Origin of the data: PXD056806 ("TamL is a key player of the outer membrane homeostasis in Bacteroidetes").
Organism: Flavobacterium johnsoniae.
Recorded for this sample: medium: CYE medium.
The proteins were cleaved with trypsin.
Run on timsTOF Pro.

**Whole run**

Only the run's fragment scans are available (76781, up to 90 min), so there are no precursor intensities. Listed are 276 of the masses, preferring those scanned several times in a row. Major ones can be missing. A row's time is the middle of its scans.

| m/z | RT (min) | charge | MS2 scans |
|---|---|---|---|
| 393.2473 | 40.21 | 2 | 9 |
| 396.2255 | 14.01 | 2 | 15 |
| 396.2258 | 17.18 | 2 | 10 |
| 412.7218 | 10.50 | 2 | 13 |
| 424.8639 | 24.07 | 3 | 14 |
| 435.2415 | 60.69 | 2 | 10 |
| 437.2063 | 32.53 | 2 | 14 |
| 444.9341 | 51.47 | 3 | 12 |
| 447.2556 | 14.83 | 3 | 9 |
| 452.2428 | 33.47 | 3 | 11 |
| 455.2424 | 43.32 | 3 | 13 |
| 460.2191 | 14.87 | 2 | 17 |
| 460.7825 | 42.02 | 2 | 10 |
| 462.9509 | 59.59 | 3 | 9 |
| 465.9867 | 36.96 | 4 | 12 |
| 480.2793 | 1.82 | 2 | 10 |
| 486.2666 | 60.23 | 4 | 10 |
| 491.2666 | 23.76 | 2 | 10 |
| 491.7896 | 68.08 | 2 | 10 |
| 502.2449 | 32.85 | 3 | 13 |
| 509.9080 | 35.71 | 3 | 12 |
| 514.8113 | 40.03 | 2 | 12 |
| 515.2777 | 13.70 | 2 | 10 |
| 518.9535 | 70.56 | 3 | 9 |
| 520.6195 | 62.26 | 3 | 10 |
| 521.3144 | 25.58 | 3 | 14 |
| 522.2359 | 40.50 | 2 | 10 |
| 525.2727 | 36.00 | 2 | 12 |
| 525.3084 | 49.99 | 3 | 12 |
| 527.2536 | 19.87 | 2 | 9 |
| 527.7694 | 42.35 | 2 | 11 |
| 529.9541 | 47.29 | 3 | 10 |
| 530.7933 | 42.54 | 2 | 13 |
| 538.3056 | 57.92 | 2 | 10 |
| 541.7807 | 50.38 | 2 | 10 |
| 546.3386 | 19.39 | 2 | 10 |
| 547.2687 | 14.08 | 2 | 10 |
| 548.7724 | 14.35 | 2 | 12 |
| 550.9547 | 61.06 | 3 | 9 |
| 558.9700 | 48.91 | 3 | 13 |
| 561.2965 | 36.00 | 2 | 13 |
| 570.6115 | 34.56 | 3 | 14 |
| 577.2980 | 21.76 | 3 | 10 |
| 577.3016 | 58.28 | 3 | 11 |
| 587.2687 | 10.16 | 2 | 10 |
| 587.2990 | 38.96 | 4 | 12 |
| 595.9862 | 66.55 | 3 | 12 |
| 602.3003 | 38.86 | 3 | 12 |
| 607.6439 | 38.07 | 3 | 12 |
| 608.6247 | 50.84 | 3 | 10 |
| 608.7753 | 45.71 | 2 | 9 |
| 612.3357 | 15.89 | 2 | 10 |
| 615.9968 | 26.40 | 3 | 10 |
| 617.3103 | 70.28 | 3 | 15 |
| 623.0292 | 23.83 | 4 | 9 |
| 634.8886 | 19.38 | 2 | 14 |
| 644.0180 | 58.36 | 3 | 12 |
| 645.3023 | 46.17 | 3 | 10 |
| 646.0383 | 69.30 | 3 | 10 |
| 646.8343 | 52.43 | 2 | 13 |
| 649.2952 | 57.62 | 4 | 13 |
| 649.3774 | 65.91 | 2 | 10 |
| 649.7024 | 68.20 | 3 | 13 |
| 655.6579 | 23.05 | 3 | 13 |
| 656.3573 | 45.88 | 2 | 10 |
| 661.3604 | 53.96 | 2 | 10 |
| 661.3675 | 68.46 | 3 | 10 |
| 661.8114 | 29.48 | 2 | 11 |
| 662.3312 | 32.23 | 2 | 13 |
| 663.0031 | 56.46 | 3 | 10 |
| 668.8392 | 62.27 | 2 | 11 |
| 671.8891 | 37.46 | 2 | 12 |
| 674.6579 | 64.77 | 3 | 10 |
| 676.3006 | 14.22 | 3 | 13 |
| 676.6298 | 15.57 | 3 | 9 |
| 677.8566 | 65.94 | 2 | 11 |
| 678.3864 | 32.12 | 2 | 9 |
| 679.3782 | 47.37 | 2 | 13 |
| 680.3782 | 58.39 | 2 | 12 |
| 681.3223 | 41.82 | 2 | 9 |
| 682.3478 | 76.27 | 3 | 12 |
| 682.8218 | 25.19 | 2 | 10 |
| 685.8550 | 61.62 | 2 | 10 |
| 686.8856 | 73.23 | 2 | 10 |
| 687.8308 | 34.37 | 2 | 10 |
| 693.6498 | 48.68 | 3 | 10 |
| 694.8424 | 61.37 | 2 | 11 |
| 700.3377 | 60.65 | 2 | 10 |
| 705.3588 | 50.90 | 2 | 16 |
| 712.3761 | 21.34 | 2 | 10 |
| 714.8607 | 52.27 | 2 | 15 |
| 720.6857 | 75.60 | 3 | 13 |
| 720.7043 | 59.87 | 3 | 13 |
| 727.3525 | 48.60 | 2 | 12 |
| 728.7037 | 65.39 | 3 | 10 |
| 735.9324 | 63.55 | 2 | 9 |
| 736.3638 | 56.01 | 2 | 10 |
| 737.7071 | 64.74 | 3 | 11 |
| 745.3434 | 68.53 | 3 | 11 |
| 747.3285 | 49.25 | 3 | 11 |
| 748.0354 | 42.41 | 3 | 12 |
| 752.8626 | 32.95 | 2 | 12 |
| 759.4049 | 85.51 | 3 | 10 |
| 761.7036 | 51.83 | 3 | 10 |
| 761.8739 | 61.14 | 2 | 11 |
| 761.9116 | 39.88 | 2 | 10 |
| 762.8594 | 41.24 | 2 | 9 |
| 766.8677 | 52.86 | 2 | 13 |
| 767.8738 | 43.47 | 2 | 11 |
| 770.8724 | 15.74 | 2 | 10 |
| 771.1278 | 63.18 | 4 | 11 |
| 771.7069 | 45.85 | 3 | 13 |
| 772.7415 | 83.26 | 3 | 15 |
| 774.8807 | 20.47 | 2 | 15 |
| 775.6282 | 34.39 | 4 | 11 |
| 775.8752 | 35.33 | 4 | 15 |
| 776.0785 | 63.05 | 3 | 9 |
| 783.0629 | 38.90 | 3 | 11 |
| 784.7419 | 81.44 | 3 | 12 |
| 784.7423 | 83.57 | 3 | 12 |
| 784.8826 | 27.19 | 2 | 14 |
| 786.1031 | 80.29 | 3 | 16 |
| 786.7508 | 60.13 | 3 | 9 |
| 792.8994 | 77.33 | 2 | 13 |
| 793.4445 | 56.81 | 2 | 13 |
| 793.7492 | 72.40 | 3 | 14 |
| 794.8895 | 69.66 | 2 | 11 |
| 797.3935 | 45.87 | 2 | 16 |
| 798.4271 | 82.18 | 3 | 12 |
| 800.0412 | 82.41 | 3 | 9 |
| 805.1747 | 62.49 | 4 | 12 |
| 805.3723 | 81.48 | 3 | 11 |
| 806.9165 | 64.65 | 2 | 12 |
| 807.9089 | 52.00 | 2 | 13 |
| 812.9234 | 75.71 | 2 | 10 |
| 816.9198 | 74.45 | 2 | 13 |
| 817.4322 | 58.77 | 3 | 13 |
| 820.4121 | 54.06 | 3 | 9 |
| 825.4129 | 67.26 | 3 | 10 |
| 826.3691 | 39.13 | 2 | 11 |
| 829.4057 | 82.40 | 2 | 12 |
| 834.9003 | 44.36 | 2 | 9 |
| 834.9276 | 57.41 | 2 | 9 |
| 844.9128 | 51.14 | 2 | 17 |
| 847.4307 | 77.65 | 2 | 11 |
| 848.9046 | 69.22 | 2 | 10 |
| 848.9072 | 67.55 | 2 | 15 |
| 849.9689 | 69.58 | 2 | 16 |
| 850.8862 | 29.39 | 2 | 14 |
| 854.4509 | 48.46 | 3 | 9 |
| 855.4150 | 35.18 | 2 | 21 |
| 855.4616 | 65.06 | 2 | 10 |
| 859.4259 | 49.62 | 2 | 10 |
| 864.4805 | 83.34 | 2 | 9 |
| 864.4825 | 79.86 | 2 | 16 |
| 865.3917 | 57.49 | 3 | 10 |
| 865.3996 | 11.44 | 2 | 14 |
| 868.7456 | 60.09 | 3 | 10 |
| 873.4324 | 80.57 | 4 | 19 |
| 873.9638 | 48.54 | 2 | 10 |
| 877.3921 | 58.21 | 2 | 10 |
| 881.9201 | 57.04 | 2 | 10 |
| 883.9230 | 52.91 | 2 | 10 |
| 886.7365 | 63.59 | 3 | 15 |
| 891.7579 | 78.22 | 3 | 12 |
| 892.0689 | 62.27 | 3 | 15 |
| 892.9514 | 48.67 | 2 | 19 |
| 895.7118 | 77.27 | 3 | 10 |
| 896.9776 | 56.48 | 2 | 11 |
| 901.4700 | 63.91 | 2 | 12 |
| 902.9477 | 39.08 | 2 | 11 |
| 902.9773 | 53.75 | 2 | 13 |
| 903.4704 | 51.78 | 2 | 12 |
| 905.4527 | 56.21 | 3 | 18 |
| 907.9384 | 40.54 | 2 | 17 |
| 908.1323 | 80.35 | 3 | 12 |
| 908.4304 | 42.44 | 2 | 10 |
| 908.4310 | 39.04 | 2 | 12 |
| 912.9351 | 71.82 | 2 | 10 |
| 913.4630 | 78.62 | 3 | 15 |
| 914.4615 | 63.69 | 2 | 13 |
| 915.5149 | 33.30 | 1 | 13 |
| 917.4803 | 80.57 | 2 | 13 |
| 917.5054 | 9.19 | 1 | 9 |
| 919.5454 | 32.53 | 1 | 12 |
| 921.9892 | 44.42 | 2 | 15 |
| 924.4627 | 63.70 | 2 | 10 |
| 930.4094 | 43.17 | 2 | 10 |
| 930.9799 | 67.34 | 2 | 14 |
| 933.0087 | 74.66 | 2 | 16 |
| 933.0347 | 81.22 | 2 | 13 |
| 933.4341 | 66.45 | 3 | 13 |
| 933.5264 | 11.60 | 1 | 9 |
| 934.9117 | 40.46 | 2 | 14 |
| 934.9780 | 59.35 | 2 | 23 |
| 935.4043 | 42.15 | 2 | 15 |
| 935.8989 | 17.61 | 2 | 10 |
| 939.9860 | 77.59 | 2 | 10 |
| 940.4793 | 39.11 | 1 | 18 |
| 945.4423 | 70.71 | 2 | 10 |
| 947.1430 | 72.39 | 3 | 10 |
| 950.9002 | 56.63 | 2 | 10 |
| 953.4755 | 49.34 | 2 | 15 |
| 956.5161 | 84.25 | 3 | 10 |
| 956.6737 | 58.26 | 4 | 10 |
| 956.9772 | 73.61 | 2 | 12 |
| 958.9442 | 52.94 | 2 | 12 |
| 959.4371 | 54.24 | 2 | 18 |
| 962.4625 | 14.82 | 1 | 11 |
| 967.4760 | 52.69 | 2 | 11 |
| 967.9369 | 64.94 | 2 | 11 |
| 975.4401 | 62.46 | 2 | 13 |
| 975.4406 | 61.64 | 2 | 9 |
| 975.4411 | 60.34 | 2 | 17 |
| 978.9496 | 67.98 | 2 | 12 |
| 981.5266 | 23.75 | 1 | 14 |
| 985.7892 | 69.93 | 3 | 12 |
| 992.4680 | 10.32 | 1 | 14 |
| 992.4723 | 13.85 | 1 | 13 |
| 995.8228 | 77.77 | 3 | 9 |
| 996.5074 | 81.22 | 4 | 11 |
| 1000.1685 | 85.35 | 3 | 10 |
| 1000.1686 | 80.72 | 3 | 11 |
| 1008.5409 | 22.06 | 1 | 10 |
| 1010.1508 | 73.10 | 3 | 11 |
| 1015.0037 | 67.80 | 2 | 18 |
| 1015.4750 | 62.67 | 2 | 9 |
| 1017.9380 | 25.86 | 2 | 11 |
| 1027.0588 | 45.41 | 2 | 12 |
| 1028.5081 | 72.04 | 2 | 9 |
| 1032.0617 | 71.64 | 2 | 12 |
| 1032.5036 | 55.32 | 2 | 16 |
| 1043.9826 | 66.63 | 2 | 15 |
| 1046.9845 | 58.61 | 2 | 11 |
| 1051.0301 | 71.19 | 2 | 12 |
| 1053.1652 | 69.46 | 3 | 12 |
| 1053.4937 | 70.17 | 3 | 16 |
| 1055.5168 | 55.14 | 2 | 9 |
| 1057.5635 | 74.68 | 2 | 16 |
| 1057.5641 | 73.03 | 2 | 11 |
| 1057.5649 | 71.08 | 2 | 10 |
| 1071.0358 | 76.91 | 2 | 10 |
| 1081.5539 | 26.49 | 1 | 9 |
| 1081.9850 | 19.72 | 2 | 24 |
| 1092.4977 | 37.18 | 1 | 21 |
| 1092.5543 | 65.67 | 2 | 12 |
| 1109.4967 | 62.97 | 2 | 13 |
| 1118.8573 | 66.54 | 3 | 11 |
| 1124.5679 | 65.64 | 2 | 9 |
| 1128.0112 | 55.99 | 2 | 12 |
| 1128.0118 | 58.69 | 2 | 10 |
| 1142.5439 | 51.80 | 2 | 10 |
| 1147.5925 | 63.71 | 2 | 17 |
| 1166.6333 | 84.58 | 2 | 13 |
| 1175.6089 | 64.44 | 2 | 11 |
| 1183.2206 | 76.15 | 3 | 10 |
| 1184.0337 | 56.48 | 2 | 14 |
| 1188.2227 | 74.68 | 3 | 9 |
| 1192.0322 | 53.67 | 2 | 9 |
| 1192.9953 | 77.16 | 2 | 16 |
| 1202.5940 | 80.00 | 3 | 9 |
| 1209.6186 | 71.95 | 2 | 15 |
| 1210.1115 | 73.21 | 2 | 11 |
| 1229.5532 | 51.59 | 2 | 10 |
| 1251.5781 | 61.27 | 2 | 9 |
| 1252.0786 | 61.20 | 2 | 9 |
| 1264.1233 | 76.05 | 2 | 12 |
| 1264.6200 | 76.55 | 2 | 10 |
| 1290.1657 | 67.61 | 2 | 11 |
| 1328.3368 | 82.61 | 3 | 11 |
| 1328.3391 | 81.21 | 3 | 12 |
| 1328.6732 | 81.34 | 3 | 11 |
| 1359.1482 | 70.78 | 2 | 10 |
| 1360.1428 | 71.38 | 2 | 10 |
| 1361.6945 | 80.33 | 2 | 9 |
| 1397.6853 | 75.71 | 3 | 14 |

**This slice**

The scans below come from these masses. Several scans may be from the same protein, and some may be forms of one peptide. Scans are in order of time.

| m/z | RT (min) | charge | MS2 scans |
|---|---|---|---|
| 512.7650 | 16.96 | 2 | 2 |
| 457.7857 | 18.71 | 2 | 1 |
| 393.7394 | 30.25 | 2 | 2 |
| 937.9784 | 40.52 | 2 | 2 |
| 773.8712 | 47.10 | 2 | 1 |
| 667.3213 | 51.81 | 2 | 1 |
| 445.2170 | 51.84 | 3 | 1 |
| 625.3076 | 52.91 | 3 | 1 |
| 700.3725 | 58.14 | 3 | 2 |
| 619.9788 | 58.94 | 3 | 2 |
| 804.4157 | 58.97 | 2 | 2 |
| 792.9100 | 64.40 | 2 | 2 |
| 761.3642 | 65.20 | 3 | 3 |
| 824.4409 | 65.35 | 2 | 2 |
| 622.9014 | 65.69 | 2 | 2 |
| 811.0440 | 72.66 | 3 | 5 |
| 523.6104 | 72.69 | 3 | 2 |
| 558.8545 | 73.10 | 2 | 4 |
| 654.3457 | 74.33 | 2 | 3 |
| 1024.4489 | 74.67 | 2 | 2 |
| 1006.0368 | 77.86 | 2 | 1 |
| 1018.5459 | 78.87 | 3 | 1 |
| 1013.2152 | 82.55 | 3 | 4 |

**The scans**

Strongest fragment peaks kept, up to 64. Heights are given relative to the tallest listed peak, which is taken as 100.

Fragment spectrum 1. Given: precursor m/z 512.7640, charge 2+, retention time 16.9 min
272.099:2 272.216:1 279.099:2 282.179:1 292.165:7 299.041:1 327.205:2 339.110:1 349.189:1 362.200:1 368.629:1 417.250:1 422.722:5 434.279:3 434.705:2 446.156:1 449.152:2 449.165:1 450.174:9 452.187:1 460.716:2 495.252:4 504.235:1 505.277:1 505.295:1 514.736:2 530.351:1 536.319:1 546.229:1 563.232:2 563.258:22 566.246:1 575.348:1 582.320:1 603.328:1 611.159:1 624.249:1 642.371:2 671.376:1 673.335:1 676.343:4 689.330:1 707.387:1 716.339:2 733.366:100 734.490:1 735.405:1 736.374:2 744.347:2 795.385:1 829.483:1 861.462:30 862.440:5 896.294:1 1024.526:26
Annotated peaks: {"292.165": "b2", "349.189": "b3", "422.722": "y7-NH3^2", "450.174": "y3", "546.229": "y4-NH3", "563.258": "y4", "575.348": "b5", "676.343": "y5", "716.339": "y6-NH3", "733.366": "y6", "861.462": "y7", "1024.526": "precursor"}
ID: YKGIIC[+57.0215]DR
Conf.: confident
Alternatives: -
Protein: DNA-directed RNA polymerase subunit beta' (rpoC, A5FIJ4)

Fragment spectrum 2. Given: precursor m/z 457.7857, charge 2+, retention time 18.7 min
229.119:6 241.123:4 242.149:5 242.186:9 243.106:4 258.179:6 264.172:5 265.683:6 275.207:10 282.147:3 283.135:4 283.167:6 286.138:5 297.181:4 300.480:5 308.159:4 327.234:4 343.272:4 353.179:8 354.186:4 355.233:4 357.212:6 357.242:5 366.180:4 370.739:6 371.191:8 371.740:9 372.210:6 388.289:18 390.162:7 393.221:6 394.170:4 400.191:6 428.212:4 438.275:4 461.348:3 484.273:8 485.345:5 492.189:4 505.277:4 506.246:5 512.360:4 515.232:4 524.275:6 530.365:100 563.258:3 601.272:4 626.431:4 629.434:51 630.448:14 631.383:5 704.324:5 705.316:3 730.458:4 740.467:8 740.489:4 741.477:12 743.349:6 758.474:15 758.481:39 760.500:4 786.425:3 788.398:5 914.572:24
Annotated peaks: {"229.119": "VE internal", "242.149": "VAA internal", "242.186": "LK internal", "258.179": "y2-NH3", "265.683": "y5^2", "275.207": "y2", "286.138": "b3", "355.233": "VAAL internal", "370.739": "y7-H2O^2", "371.191": "EVAA internal", "388.289": "y3", "530.365": "y5", "629.434": "y6", "740.467": "y7-H2O", "758.474": "y7"}
ID: GVEVAALKK
Conf.: confident
Alternatives: -
Protein: DNA-directed RNA polymerase subunit beta' (rpoC, A5FIJ4)

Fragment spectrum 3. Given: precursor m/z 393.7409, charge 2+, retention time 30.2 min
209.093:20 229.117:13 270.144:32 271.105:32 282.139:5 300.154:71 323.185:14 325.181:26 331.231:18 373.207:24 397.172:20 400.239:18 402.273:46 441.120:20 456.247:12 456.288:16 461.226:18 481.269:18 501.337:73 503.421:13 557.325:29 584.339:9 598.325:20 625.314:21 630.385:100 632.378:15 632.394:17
Compared with scan 2, the neutral mass is about 128.09 Da lighter. Shifted by that mass: that scan's y5 to 402.273 (y4 here), y6 to 501.337 (y5 here), y7 to 630.385 (y6 here).
Annotated peaks: {"300.154": "EVA internal", "402.273": "y4", "456.247": "b5", "501.337": "y5", "630.385": "y6"}
ID: GVEVAALK
Conf.: confident
Alternatives: -
Protein: DNA-directed RNA polymerase subunit beta' (rpoC, A5FIJ4)

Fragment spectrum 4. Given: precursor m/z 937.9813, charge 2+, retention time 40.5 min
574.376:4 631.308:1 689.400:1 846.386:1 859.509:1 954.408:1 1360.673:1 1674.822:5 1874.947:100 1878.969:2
Annotated peaks: {"846.386": "b8", "1360.673": "y13", "1674.822": "y16", "1874.947": "precursor"}
ID: TVKGEDSEGNAVDIVVSR
Conf.: tentative
Alternatives: -
Protein: DNA-directed RNA polymerase subunit beta' (rpoC, A5FIJ4), if the peptide is right

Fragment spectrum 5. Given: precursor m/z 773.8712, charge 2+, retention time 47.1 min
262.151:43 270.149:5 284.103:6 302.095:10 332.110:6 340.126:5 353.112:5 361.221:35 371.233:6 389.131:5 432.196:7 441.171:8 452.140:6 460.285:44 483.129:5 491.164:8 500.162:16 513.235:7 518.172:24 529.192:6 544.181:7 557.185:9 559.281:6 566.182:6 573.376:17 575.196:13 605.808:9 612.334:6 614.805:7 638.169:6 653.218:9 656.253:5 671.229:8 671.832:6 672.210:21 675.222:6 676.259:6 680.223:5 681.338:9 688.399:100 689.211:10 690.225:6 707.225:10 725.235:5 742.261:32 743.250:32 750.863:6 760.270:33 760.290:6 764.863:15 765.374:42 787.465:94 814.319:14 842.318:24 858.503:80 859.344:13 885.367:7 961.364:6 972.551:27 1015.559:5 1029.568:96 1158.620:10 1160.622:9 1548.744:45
Annotated peaks: {"262.151": "y2", "302.095": "b3", "332.110": "EDS internal", "361.221": "y3", "389.131": "b4", "460.285": "y4", "500.162": "b5-H2O", "518.172": "b5", "557.185": "b6-H2O", "573.376": "y5", "575.196": "b6", "614.805": "y12-NH3^2", "671.229": "b7-H2O", "671.832": "y13-H2O^2", "672.210": "b7-NH3", "688.399": "y6", "742.261": "b8-H2O", "743.250": "b8-NH3", "760.270": "b8", "764.863": "precursor-H2O^2", "787.465": "y7", "842.318": "b9-NH3", "858.503": "y8", "859.344": "b9", "972.551": "y9", "1029.568": "y10", "1158.620": "y11"}
ID: GEDSEGNAVDIVVSR
Conf.: confident
Alternatives: -
Protein: DNA-directed RNA polymerase subunit beta' (rpoC, A5FIJ4)

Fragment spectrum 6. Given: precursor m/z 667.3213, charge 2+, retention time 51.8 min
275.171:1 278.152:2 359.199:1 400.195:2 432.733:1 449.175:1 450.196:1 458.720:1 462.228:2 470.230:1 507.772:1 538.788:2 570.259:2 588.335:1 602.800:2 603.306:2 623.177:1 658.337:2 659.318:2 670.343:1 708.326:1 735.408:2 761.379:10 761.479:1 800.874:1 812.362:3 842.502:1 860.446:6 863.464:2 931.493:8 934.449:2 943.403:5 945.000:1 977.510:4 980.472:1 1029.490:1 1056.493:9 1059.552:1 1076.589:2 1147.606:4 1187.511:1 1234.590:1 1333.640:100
Annotated peaks: {"278.152": "y2", "400.195": "b3", "458.720": "y7-H2O^2", "602.800": "y9^2", "603.306": "y9^2 M+1", "812.362": "b6", "934.449": "y7", "943.403": "b7", "1056.493": "b8", "1187.511": "b9", "1333.640": "precursor"}
ID: ENRPEWMIMK
Conf.: fairly confident
Alternatives: -
Protein: DNA-directed RNA polymerase subunit beta' (rpoC, A5FIJ4)

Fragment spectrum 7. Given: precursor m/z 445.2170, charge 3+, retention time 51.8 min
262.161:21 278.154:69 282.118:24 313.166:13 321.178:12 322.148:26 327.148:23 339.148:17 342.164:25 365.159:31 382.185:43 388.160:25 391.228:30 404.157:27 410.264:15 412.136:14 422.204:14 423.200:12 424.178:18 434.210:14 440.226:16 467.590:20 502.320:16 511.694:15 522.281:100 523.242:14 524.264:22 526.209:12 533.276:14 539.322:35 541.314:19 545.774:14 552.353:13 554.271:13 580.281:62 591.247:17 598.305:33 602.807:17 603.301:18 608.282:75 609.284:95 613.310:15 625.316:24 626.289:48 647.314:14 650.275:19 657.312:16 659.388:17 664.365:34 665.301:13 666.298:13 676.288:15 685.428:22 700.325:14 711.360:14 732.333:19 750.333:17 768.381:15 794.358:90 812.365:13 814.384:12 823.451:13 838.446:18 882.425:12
Same neutral mass as scan 6, at another charge and at about the same time. Shared peaks include that scan's b6, y2 and y9^2.
Annotated peaks: {"278.154": "y2", "382.185": "b3-H2O", "522.281": "y4", "545.774": "y8^2", "602.807": "y9^2", "608.282": "b5-H2O", "626.289": "b5", "657.312": "PEWMI internal", "794.358": "b6-H2O", "812.365": "b6"}
ID: ENRPEWMIMK
Conf.: confident
Alternatives: -
Protein: DNA-directed RNA polymerase subunit beta' (rpoC, A5FIJ4)

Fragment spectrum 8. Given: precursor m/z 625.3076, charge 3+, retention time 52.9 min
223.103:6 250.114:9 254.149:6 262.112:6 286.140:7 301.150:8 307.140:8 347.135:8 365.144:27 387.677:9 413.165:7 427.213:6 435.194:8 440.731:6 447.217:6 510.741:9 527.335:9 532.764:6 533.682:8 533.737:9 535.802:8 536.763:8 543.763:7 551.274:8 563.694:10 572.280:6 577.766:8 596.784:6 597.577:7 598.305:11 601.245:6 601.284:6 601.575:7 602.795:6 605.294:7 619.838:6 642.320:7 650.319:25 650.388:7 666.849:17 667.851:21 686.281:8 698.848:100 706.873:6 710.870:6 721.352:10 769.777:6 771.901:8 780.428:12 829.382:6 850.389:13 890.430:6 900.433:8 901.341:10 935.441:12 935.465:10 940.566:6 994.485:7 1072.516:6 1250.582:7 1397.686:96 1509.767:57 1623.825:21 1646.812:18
Annotated peaks: {"254.149": "PVG internal", "347.135": "b3-H2O", "365.144": "b3", "447.217": "y4", "536.763": "y9^2", "572.280": "y10^2", "650.319": "y12^2", "666.849": "y13-CH4SO^2", "698.848": "y13^2", "935.441": "y8", "1072.516": "y9", "1509.767": "y14", "1623.825": "y15"}
ID: SYNLPVGAHLM[+15.9949]VENGEK
Conf.: confident
Alternatives: -
Protein: DNA-directed RNA polymerase subunit beta' (rpoC, A5FIJ4)

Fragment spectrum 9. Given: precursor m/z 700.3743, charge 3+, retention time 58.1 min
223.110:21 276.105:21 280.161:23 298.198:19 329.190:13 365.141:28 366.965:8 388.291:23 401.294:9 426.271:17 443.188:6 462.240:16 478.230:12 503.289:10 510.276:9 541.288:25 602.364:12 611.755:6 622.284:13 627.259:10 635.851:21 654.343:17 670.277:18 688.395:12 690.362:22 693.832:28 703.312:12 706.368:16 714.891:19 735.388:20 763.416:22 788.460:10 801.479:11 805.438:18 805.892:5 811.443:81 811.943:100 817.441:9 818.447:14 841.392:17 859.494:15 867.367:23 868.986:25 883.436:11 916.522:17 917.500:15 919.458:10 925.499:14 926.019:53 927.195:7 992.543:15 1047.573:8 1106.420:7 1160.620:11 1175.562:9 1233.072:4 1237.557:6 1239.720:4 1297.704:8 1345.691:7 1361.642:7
Compared with scan 8, this peptide measures about 225.20 Da heavier. Shared peaks include that scan's b3. Moved by the same mass, divided by the ion's charge: that scan's y8 to 1160.620 (y10 here), y9 to 1297.704 (y11 here), y13^2 to 811.443 (y15^2 here).
Annotated peaks: {"223.110": "a2", "365.141": "b3", "388.291": "y3", "478.230": "b4", "688.395": "y6", "706.368": "b13^2", "811.443": "y15^2", "811.943": "y15^2 M+1", "817.441": "y7", "916.522": "y8", "1160.620": "y10", "1297.704": "y11"}
ID: SYNLPVGAHLMVENGEKIK
Conf.: fairly confident
Alternatives: -
Protein: DNA-directed RNA polymerase subunit beta' (rpoC, A5FIJ4)

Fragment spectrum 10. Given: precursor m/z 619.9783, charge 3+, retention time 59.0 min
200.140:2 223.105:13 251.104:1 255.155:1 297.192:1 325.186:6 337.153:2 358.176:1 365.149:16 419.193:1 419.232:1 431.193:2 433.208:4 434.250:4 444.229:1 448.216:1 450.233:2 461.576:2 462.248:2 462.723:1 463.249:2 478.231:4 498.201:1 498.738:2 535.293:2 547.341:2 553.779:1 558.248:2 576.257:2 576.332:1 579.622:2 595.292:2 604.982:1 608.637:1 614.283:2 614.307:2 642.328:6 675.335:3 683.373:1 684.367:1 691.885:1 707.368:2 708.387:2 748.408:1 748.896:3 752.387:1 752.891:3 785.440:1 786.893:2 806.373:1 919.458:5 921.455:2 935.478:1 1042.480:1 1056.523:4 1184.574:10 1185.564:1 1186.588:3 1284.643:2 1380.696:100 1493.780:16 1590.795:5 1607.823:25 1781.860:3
Relative to scan 8, this peptide measures about 15.99 Da lighter. Shared peaks include that scan's b3. Moved by the same mass, divided by the ion's charge: that scan's y8 to 919.458, y9 to 1056.523, y12^2 to 642.328, y14 to 1493.780, y15 to 1607.823.
Annotated peaks: {"223.105": "a2", "251.104": "b2", "325.186": "NLP internal", "337.153": "a3", "365.149": "b3", "450.233": "a4", "462.248": "PVGAH internal", "478.231": "b4", "576.257": "y5", "614.307": "precursor-NH3^3", "642.328": "y12^2", "675.335": "y6", "806.373": "y7", "919.458": "y8", "921.455": "b9-H2O", "1056.523": "y9", "1184.574": "y11", "1380.696": "y13", "1493.780": "y14", "1590.795": "y15-NH3", "1607.823": "y15"}
ID: SYNLPVGAHLMVENGEK
Conf.: confident
Alternatives: -
Protein: DNA-directed RNA polymerase subunit beta' (rpoC, A5FIJ4)

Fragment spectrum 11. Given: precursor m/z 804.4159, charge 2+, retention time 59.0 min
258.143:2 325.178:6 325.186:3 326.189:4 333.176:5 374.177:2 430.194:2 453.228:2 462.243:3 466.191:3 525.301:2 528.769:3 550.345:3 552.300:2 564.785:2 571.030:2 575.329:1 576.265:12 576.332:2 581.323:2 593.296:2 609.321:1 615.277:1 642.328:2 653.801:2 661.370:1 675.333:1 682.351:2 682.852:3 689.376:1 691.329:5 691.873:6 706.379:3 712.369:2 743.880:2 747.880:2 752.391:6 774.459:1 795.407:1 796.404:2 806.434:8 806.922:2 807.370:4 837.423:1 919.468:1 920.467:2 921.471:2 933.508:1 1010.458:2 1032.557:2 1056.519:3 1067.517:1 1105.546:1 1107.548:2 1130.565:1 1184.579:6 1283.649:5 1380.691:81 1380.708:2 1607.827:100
Against scan 10, this peptide measures about 250.10 Da lighter. Recurring here: scan 10's y5, y6, y8, y9, y11, y12^2 and y13.
Annotated peaks: {"258.143": "y2-H2O", "325.186": "b3", "333.176": "y3", "430.194": "y4-NH3", "453.228": "AHLM internal", "528.769": "y9^2", "575.329": "PVGAHL internal", "576.265": "y5", "642.328": "y12^2", "675.333": "y6", "689.376": "b7", "795.407": "precursor-H2O^2", "919.468": "y8", "933.508": "b9", "1032.557": "b10", "1056.519": "y9", "1184.579": "y11", "1283.649": "y12", "1380.691": "y13", "1607.827": "precursor"}
ID: NLPVGAHLMVENGEK
Conf.: confident
Alternatives: -
Protein: DNA-directed RNA polymerase subunit beta' (rpoC, A5FIJ4)

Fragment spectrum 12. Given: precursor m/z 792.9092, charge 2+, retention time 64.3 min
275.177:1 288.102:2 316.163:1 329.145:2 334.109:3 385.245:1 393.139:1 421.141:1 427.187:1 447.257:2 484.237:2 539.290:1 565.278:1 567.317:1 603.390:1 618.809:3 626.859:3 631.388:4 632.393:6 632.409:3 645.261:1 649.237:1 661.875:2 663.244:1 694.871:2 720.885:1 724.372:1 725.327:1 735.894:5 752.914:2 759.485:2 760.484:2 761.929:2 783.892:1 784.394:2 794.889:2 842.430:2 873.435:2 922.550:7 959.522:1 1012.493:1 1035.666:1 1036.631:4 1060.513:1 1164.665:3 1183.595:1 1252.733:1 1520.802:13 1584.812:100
Annotated peaks: {"334.109": "b3", "393.139": "a4", "421.141": "b4", "631.388": "y5", "645.261": "b6-H2O", "661.875": "y11^2", "759.485": "y6", "783.892": "precursor-H2O^2", "784.394": "precursor-NH3^2", "922.550": "y7", "1164.665": "y9", "1584.812": "precursor"}
ID: DM[+15.9949]ASELYKPFVIR
Conf.: fairly confident
Alternatives: -
Protein: DNA-directed RNA polymerase subunit beta' (rpoC, A5FIJ4)

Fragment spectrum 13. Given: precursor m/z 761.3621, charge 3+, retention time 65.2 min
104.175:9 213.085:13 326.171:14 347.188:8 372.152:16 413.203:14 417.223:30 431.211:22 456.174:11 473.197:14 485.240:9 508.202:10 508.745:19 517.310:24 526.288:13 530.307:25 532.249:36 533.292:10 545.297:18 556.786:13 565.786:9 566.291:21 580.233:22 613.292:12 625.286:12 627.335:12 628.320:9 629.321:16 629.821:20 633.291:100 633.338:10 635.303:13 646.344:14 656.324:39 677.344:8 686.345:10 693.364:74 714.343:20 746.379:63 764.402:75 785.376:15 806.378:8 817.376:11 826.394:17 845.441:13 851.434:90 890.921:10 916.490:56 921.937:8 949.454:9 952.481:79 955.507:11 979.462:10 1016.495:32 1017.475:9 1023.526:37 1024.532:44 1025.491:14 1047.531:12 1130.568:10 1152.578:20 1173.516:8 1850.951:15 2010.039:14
Annotated peaks: {"532.249": "y4", "633.291": "y5", "656.324": "b6", "746.379": "y6", "826.394": "b8-H2O", "916.490": "y8", "1047.531": "y9"}
ID: EQVEGISTNYNMGLITNNER
Conf.: fairly confident
Alternatives: -
Protein: DNA-directed RNA polymerase subunit beta' (rpoC, A5FIJ4)
Likely also present: ITESITENQLQATSAYLQNR, charge 3, m/z 760.72; its peaks: y3 417.223, b4 431.211, y4 530.307, y5 693.364, y6 764.402, y7 851.434, y8 952.481, b9 1016.495, y9 1023.526

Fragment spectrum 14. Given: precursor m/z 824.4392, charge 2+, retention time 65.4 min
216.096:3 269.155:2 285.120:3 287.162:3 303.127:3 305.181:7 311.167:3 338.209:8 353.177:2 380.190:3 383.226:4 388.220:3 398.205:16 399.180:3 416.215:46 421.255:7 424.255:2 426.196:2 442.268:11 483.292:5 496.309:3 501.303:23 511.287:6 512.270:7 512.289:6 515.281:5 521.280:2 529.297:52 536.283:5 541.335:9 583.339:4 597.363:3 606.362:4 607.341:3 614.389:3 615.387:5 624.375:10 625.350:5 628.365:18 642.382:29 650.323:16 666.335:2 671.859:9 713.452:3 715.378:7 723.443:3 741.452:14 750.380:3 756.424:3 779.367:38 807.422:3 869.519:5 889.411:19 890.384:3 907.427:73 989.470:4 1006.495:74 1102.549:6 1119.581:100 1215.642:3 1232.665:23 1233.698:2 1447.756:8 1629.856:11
Annotated peaks: {"216.096": "SQ internal", "285.120": "SSQ-H2O internal", "303.127": "SSQ internal", "388.220": "a4", "398.205": "b4-H2O", "416.215": "b4", "421.255": "y3", "442.268": "SQIL internal", "501.303": "a5", "511.287": "b5-H2O", "512.270": "b5-NH3", "529.297": "b5", "536.283": "y4", "614.389": "a6", "624.375": "b6-H2O", "625.350": "b6-NH3", "642.382": "b6", "650.323": "y5", "671.859": "y11-H2O^2", "713.452": "a7", "715.378": "y12-H2O^2", "723.443": "b7-H2O", "741.452": "b7", "779.367": "y6", "889.411": "y7-H2O", "907.427": "y7", "989.470": "y8-NH3", "1006.495": "y8", "1102.549": "y9-NH3", "1119.581": "y9", "1215.642": "y10-NH3", "1232.665": "y10", "1447.756": "y12"}
ID: LSSQILVQENDFVR
Conf.: confident
Alternatives: -
Protein: DNA-directed RNA polymerase subunit beta' (rpoC, A5FIJ4)

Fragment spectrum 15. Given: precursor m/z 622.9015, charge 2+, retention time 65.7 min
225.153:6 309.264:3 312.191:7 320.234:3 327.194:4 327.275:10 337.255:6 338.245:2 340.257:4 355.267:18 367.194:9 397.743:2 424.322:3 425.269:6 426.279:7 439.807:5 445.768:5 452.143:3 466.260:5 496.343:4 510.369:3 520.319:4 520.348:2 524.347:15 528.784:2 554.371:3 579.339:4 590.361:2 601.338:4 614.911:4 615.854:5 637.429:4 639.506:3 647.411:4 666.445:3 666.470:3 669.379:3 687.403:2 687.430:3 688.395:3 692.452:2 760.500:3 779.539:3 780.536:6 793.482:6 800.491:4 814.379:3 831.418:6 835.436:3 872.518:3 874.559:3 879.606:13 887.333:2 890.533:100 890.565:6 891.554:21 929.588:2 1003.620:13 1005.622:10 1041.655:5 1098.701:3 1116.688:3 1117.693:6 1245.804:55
Annotated peaks: {"312.191": "IPT internal", "327.275": "a3", "337.255": "b3-H2O", "338.245": "b3-NH3", "355.267": "b3", "367.194": "y3", "439.807": "b8^2", "445.768": "y8^2", "466.260": "y4", "579.339": "y5", "666.445": "b6", "687.403": "PTLLVY internal", "779.539": "b7", "793.482": "y7", "872.518": "y8-H2O", "890.533": "y8", "1003.620": "y9", "1041.655": "b9", "1098.701": "b10", "1116.688": "y10"}
ID: KLIPTLLVYGK
Conf.: confident
Alternatives: -
Protein: DNA-directed RNA polymerase subunit beta' (rpoC, A5FIJ4)

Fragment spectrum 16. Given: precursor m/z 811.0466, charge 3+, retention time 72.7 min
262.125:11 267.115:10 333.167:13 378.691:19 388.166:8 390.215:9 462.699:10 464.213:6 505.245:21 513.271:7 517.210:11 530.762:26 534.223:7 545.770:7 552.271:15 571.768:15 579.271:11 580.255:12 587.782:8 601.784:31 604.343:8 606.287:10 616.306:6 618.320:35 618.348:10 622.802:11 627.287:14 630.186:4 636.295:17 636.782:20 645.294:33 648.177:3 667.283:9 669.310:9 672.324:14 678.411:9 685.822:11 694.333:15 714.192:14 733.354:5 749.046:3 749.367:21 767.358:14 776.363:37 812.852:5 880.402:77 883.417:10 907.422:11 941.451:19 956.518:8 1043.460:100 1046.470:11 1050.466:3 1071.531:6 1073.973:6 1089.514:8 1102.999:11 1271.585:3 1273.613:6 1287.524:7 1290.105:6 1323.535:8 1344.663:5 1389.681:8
Annotated peaks: {"378.691": "b6^2", "390.215": "y4", "464.213": "NSVY internal", "505.245": "y5", "513.271": "b4", "571.768": "y10^2", "601.784": "b10^2", "606.287": "y11-H2O^2", "618.320": "y6", "636.295": "b11-H2O^2", "636.782": "b11-NH3^2", "645.294": "b11^2", "685.822": "b12-H2O^2", "749.367": "y7", "767.358": "b13-H2O^2", "776.363": "b13^2", "880.402": "y8", "941.451": "b8", "1043.460": "y9", "1271.585": "b11-H2O"}
ID: NIREDQQGFNSVYMMLDSGAR
Conf.: confident
Alternatives: -
Protein: DNA-directed RNA polymerase subunit beta' (rpoC, A5FIJ4)

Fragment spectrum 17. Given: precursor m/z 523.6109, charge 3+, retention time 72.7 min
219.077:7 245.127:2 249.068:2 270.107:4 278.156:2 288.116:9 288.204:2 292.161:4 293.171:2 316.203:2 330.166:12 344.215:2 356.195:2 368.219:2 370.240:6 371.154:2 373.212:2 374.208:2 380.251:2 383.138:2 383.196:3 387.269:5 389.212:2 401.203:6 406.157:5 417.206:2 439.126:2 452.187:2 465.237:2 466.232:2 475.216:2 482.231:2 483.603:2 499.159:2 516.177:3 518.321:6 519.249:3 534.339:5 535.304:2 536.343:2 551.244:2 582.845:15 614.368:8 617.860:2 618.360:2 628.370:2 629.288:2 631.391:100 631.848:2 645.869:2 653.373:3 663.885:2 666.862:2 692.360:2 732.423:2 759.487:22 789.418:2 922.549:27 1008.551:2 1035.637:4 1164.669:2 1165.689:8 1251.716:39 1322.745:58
Relative to scan 12, this peptide measures about 15.99 Da lighter. Recurring here: that scan's y5, y6, y7 and y9.
Annotated peaks: {"219.077": "a2", "245.127": "PF internal", "270.107": "ASE-H2O internal", "288.116": "ASE internal", "288.204": "y2", "316.203": "y5^2", "330.166": "SEL internal", "370.240": "y3-NH3", "380.251": "y6^2", "387.269": "y3", "401.203": "ASEL internal", "516.177": "b5-H2O", "518.321": "y8^2", "534.339": "y4", "582.845": "y9^2", "614.368": "y5-NH3", "631.391": "y5", "653.373": "y11-NH3^2", "759.487": "y6", "922.549": "y7", "1035.637": "y8", "1164.669": "y9", "1251.716": "y10", "1322.745": "y11"}
ID: DMASELYKPFVIR
Conf.: confident
Alternatives: -
Protein: DNA-directed RNA polymerase subunit beta' (rpoC, A5FIJ4)

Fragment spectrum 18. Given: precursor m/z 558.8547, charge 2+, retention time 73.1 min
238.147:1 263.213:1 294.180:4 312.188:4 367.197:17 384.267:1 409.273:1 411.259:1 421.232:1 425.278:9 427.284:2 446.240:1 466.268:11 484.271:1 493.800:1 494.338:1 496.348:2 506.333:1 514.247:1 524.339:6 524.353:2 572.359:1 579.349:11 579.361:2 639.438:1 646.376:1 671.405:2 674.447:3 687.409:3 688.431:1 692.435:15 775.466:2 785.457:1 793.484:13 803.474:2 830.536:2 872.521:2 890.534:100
Compared with scan 15, the neutral mass is about 128.09 Da lighter. Recurring here: scan 15's y3, y4, y5, y7 and y8.
Annotated peaks: {"367.197": "y3", "425.278": "b4", "466.268": "y4", "493.800": "y9-NH3^2", "579.349": "y5", "687.409": "PTLLVY internal", "692.435": "y6", "775.466": "y7-H2O", "793.484": "y7", "872.521": "y8-H2O", "890.534": "y8"}
ID: LIPTLLVYGK
Conf.: confident
Alternatives: -
Protein: DNA-directed RNA polymerase subunit beta' (rpoC, A5FIJ4)

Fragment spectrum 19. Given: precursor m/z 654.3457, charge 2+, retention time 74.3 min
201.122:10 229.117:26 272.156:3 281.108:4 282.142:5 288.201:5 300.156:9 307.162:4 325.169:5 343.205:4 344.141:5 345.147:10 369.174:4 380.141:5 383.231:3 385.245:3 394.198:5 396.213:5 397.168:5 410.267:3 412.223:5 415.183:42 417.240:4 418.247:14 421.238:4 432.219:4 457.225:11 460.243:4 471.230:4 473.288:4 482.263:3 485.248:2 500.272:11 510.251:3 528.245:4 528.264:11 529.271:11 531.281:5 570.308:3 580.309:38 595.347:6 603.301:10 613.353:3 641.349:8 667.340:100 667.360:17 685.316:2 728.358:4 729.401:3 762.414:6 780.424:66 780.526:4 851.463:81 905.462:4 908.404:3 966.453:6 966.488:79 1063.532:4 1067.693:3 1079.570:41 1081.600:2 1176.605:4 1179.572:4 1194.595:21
Annotated peaks: {"201.122": "a2", "229.117": "b2", "288.201": "y2", "300.156": "LDA internal", "325.169": "y5-H2O^2", "344.141": "DLD internal", "380.141": "SYE internal", "415.183": "DLDA internal", "417.240": "y3", "457.225": "b4", "500.272": "a5", "510.251": "b5-H2O", "528.264": "b5", "531.281": "y9-H2O^2", "580.309": "y4", "613.353": "a6", "641.349": "b6", "667.340": "y5", "762.414": "y6-H2O", "780.424": "y6", "851.463": "y7", "966.488": "y8", "1079.570": "y9", "1194.595": "y10"}
ID: IDLDALSYELR
Conf.: confident
Alternatives: -
Protein: DNA-directed RNA polymerase subunit beta' (rpoC, A5FIJ4)

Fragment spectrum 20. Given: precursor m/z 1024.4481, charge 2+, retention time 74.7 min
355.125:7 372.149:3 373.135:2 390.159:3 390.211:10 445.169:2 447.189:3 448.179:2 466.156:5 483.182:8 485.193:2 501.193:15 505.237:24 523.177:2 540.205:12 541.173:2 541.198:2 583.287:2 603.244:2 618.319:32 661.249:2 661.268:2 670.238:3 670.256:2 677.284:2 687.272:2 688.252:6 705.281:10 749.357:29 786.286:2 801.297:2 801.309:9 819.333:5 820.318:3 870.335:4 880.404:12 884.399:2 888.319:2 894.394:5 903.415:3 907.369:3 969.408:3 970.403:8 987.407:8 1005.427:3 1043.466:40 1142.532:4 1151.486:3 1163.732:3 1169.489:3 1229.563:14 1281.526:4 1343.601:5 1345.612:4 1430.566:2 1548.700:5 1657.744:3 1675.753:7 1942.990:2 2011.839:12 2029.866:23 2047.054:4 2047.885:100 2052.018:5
Relative to scan 16, this peptide measures about 383.24 Da lighter. Shared peaks include scan 16's y4, y5, y6, y7, y8 and y9.
Annotated peaks: {"355.125": "b3-H2O", "372.149": "DQQ internal", "373.135": "b3", "390.211": "y4", "447.189": "MLDS internal", "483.182": "b4-H2O", "501.193": "b4", "505.237": "y5", "540.205": "b5-H2O", "618.319": "y6", "677.284": "a6", "687.272": "b6-H2O", "688.252": "b6-NH3", "705.281": "b6", "749.357": "y7", "801.309": "b7-H2O", "819.333": "b7", "880.404": "y8", "987.407": "b9-H2O", "1005.427": "b9", "1043.466": "y9", "1142.532": "y10", "1229.563": "y11", "1281.526": "b11-H2O", "1343.601": "y12", "1430.566": "b12", "1657.744": "y15-H2O", "1675.753": "y15", "2047.885": "precursor"}
ID: EDQQGFNSVYMMLDSGAR
Conf.: confident
Alternatives: -
Protein: DNA-directed RNA polymerase subunit beta' (rpoC, A5FIJ4)

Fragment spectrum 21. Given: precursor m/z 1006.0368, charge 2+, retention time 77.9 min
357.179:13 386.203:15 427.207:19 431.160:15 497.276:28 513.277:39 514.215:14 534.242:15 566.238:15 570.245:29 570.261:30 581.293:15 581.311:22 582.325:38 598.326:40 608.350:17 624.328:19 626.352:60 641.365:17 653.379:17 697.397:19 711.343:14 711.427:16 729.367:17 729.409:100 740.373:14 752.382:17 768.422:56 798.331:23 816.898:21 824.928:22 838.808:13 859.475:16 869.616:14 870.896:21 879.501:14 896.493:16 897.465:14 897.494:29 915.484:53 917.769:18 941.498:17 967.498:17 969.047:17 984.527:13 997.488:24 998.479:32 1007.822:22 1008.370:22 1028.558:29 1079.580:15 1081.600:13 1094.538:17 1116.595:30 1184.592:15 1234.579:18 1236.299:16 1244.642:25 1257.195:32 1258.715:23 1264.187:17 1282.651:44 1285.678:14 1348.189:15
Annotated peaks: {"357.179": "b4", "386.203": "QSIG internal", "497.276": "PGTQL internal", "513.277": "b6", "598.326": "PGTQLT internal", "608.350": "b7-H2O", "626.352": "b7", "697.397": "b8", "729.409": "y7", "768.422": "b9", "896.493": "b10", "897.465": "y9-H2O", "915.484": "y9", "1028.558": "y10", "1079.580": "b12-NH3", "1282.651": "b14"}
ID: GEAVGVIAAQSIGEPGTQLTL
Conf.: fairly confident
Alternatives: -
Protein: DNA-directed RNA polymerase subunit beta' (rpoC, A5FIJ4)

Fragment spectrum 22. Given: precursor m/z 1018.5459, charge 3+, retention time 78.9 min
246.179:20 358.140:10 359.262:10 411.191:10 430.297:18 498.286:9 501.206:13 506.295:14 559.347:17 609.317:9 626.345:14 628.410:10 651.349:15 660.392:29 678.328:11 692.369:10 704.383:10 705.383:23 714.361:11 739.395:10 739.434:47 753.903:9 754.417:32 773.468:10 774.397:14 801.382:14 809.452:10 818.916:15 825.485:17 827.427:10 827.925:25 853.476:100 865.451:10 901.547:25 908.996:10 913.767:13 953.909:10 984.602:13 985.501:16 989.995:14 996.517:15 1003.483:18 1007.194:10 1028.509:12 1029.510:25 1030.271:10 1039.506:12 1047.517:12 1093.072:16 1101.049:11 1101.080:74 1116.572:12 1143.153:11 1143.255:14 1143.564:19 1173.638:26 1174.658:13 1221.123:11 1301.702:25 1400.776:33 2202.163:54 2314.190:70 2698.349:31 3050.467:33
Annotated peaks: {"246.179": "y2", "359.262": "y3", "430.297": "y4", "506.295": "y9-H2O^2", "559.347": "y5", "609.317": "b6-NH3", "626.345": "b6", "651.349": "y12^2", "660.392": "y6", "692.369": "y13-NH3^2", "739.434": "b7", "773.468": "y7", "774.397": "y14^2", "853.476": "b8", "901.547": "y8", "1101.080": "y20^2", "1173.638": "y11", "1301.702": "y12", "1400.776": "y13"}
ID: VALQDVINPLTNEVM[+15.9949]VQSGQQITEAIVK
Conf.: confident
Alternatives: -
Protein: DNA-directed RNA polymerase subunit beta' (rpoC, A5FIJ4)

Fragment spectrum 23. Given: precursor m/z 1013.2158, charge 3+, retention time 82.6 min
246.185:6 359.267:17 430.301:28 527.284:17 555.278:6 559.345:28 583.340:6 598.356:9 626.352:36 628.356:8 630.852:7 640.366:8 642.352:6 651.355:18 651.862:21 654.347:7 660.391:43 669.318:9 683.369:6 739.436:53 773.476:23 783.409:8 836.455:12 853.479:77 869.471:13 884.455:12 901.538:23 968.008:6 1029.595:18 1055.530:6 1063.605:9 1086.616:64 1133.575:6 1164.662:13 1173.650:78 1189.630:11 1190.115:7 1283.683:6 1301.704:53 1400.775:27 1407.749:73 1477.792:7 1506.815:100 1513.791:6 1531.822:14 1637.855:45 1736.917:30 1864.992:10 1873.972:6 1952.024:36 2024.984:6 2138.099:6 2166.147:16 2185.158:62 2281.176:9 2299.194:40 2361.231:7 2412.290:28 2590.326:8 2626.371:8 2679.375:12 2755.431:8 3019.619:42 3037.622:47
Against scan 22, the neutral mass is about 15.99 Da lighter. Shared peaks include scan 22's y5, y6, y7, y8, y11, y12, y12^2 and y13.
Annotated peaks: {"246.185": "y2", "359.267": "y3", "430.301": "y4", "527.284": "b5", "555.278": "PLTNE internal", "559.345": "y5", "598.356": "a6", "626.352": "b6", "642.352": "y12-H2O^2", "651.355": "y12^2", "651.862": "y12^2 M+1", "654.347": "PLTNEV internal", "660.391": "y6", "739.436": "b7", "773.476": "y7", "836.455": "b8-NH3", "853.479": "b8", "901.538": "y8", "1029.595": "y9", "1063.605": "b10", "1086.616": "y10", "1164.662": "b11", "1173.650": "y11", "1283.683": "y12-H2O", "1301.704": "y12", "1400.775": "y13", "1407.749": "b13", "1506.815": "b14", "1513.791": "y14-H2O", "1531.822": "y14", "1637.855": "b15", "1736.917": "b16", "1864.992": "b17", "1873.972": "y17", "1952.024": "b18", "2185.158": "y20", "2281.176": "y21-H2O", "2299.194": "y21", "2361.231": "b22-NH3", "2412.290": "y22", "2590.326": "b24-H2O", "2626.371": "y24", "2679.375": "b25", "3037.622": "precursor"}
ID: VALQDVINPLTNEVMVQSGQQITEAIVK
Conf.: confident
Alternatives: -
Protein: DNA-directed RNA polymerase subunit beta' (rpoC, A5FIJ4)

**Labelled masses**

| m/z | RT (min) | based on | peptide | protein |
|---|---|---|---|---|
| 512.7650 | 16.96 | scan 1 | YKGIIC[+57.0215]DR | rpoC |
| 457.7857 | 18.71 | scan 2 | GVEVAALKK | rpoC |
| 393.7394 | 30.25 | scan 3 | GVEVAALK | rpoC |
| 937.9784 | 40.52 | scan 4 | TVKGEDSEGNAVDIVVSR (uncertain) | rpoC, if the peptide is right |
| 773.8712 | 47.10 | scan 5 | GEDSEGNAVDIVVSR | rpoC |
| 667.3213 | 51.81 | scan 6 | ENRPEWMIMK | rpoC |
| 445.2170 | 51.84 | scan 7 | ENRPEWMIMK | rpoC |
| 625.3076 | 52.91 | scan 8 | SYNLPVGAHLM[+15.9949]VENGEK | rpoC |
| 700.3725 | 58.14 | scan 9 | SYNLPVGAHLMVENGEKIK | rpoC |
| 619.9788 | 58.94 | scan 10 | SYNLPVGAHLMVENGEK | rpoC |
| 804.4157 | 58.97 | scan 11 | NLPVGAHLMVENGEK | rpoC |
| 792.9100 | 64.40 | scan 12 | DM[+15.9949]ASELYKPFVIR | rpoC |
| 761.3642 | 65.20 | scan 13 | EQVEGISTNYNMGLITNNER | rpoC |
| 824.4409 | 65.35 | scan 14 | LSSQILVQENDFVR | rpoC |
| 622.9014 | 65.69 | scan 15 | KLIPTLLVYGK | rpoC |
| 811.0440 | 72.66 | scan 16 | NIREDQQGFNSVYMMLDSGAR | rpoC |
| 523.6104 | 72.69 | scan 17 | DMASELYKPFVIR | rpoC |
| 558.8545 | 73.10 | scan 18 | LIPTLLVYGK | rpoC |
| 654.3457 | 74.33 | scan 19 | IDLDALSYELR | rpoC |
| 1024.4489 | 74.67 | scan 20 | EDQQGFNSVYMMLDSGAR | rpoC |
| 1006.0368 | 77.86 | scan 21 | GEAVGVIAAQSIGEPGTQLTL | rpoC |
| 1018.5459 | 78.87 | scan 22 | VALQDVINPLTNEVM[+15.9949]VQSGQQITEAIVK | rpoC |
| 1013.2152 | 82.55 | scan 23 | VALQDVINPLTNEVMVQSGQQITEAIVK | rpoC |

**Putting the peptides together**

- Scans 1, 2, 3, 5, 6, 7, 8, 9, 10, 11, 12, 13, 14, 15, 16, 17, 18, 19, 20, 21, 22 and 23: 18 peptides of DNA-directed RNA polymerase subunit beta' (rpoC, A5FIJ4). These scans cover residues 80-87, 209-219, 252-261, 392-404, 679-698, 720-740, 834-842, 858-885, 927-947, 983-997, 1088-1098, 1105-1123 and 1198-1211 of its 1436 residues. Scan 4 may belong here too.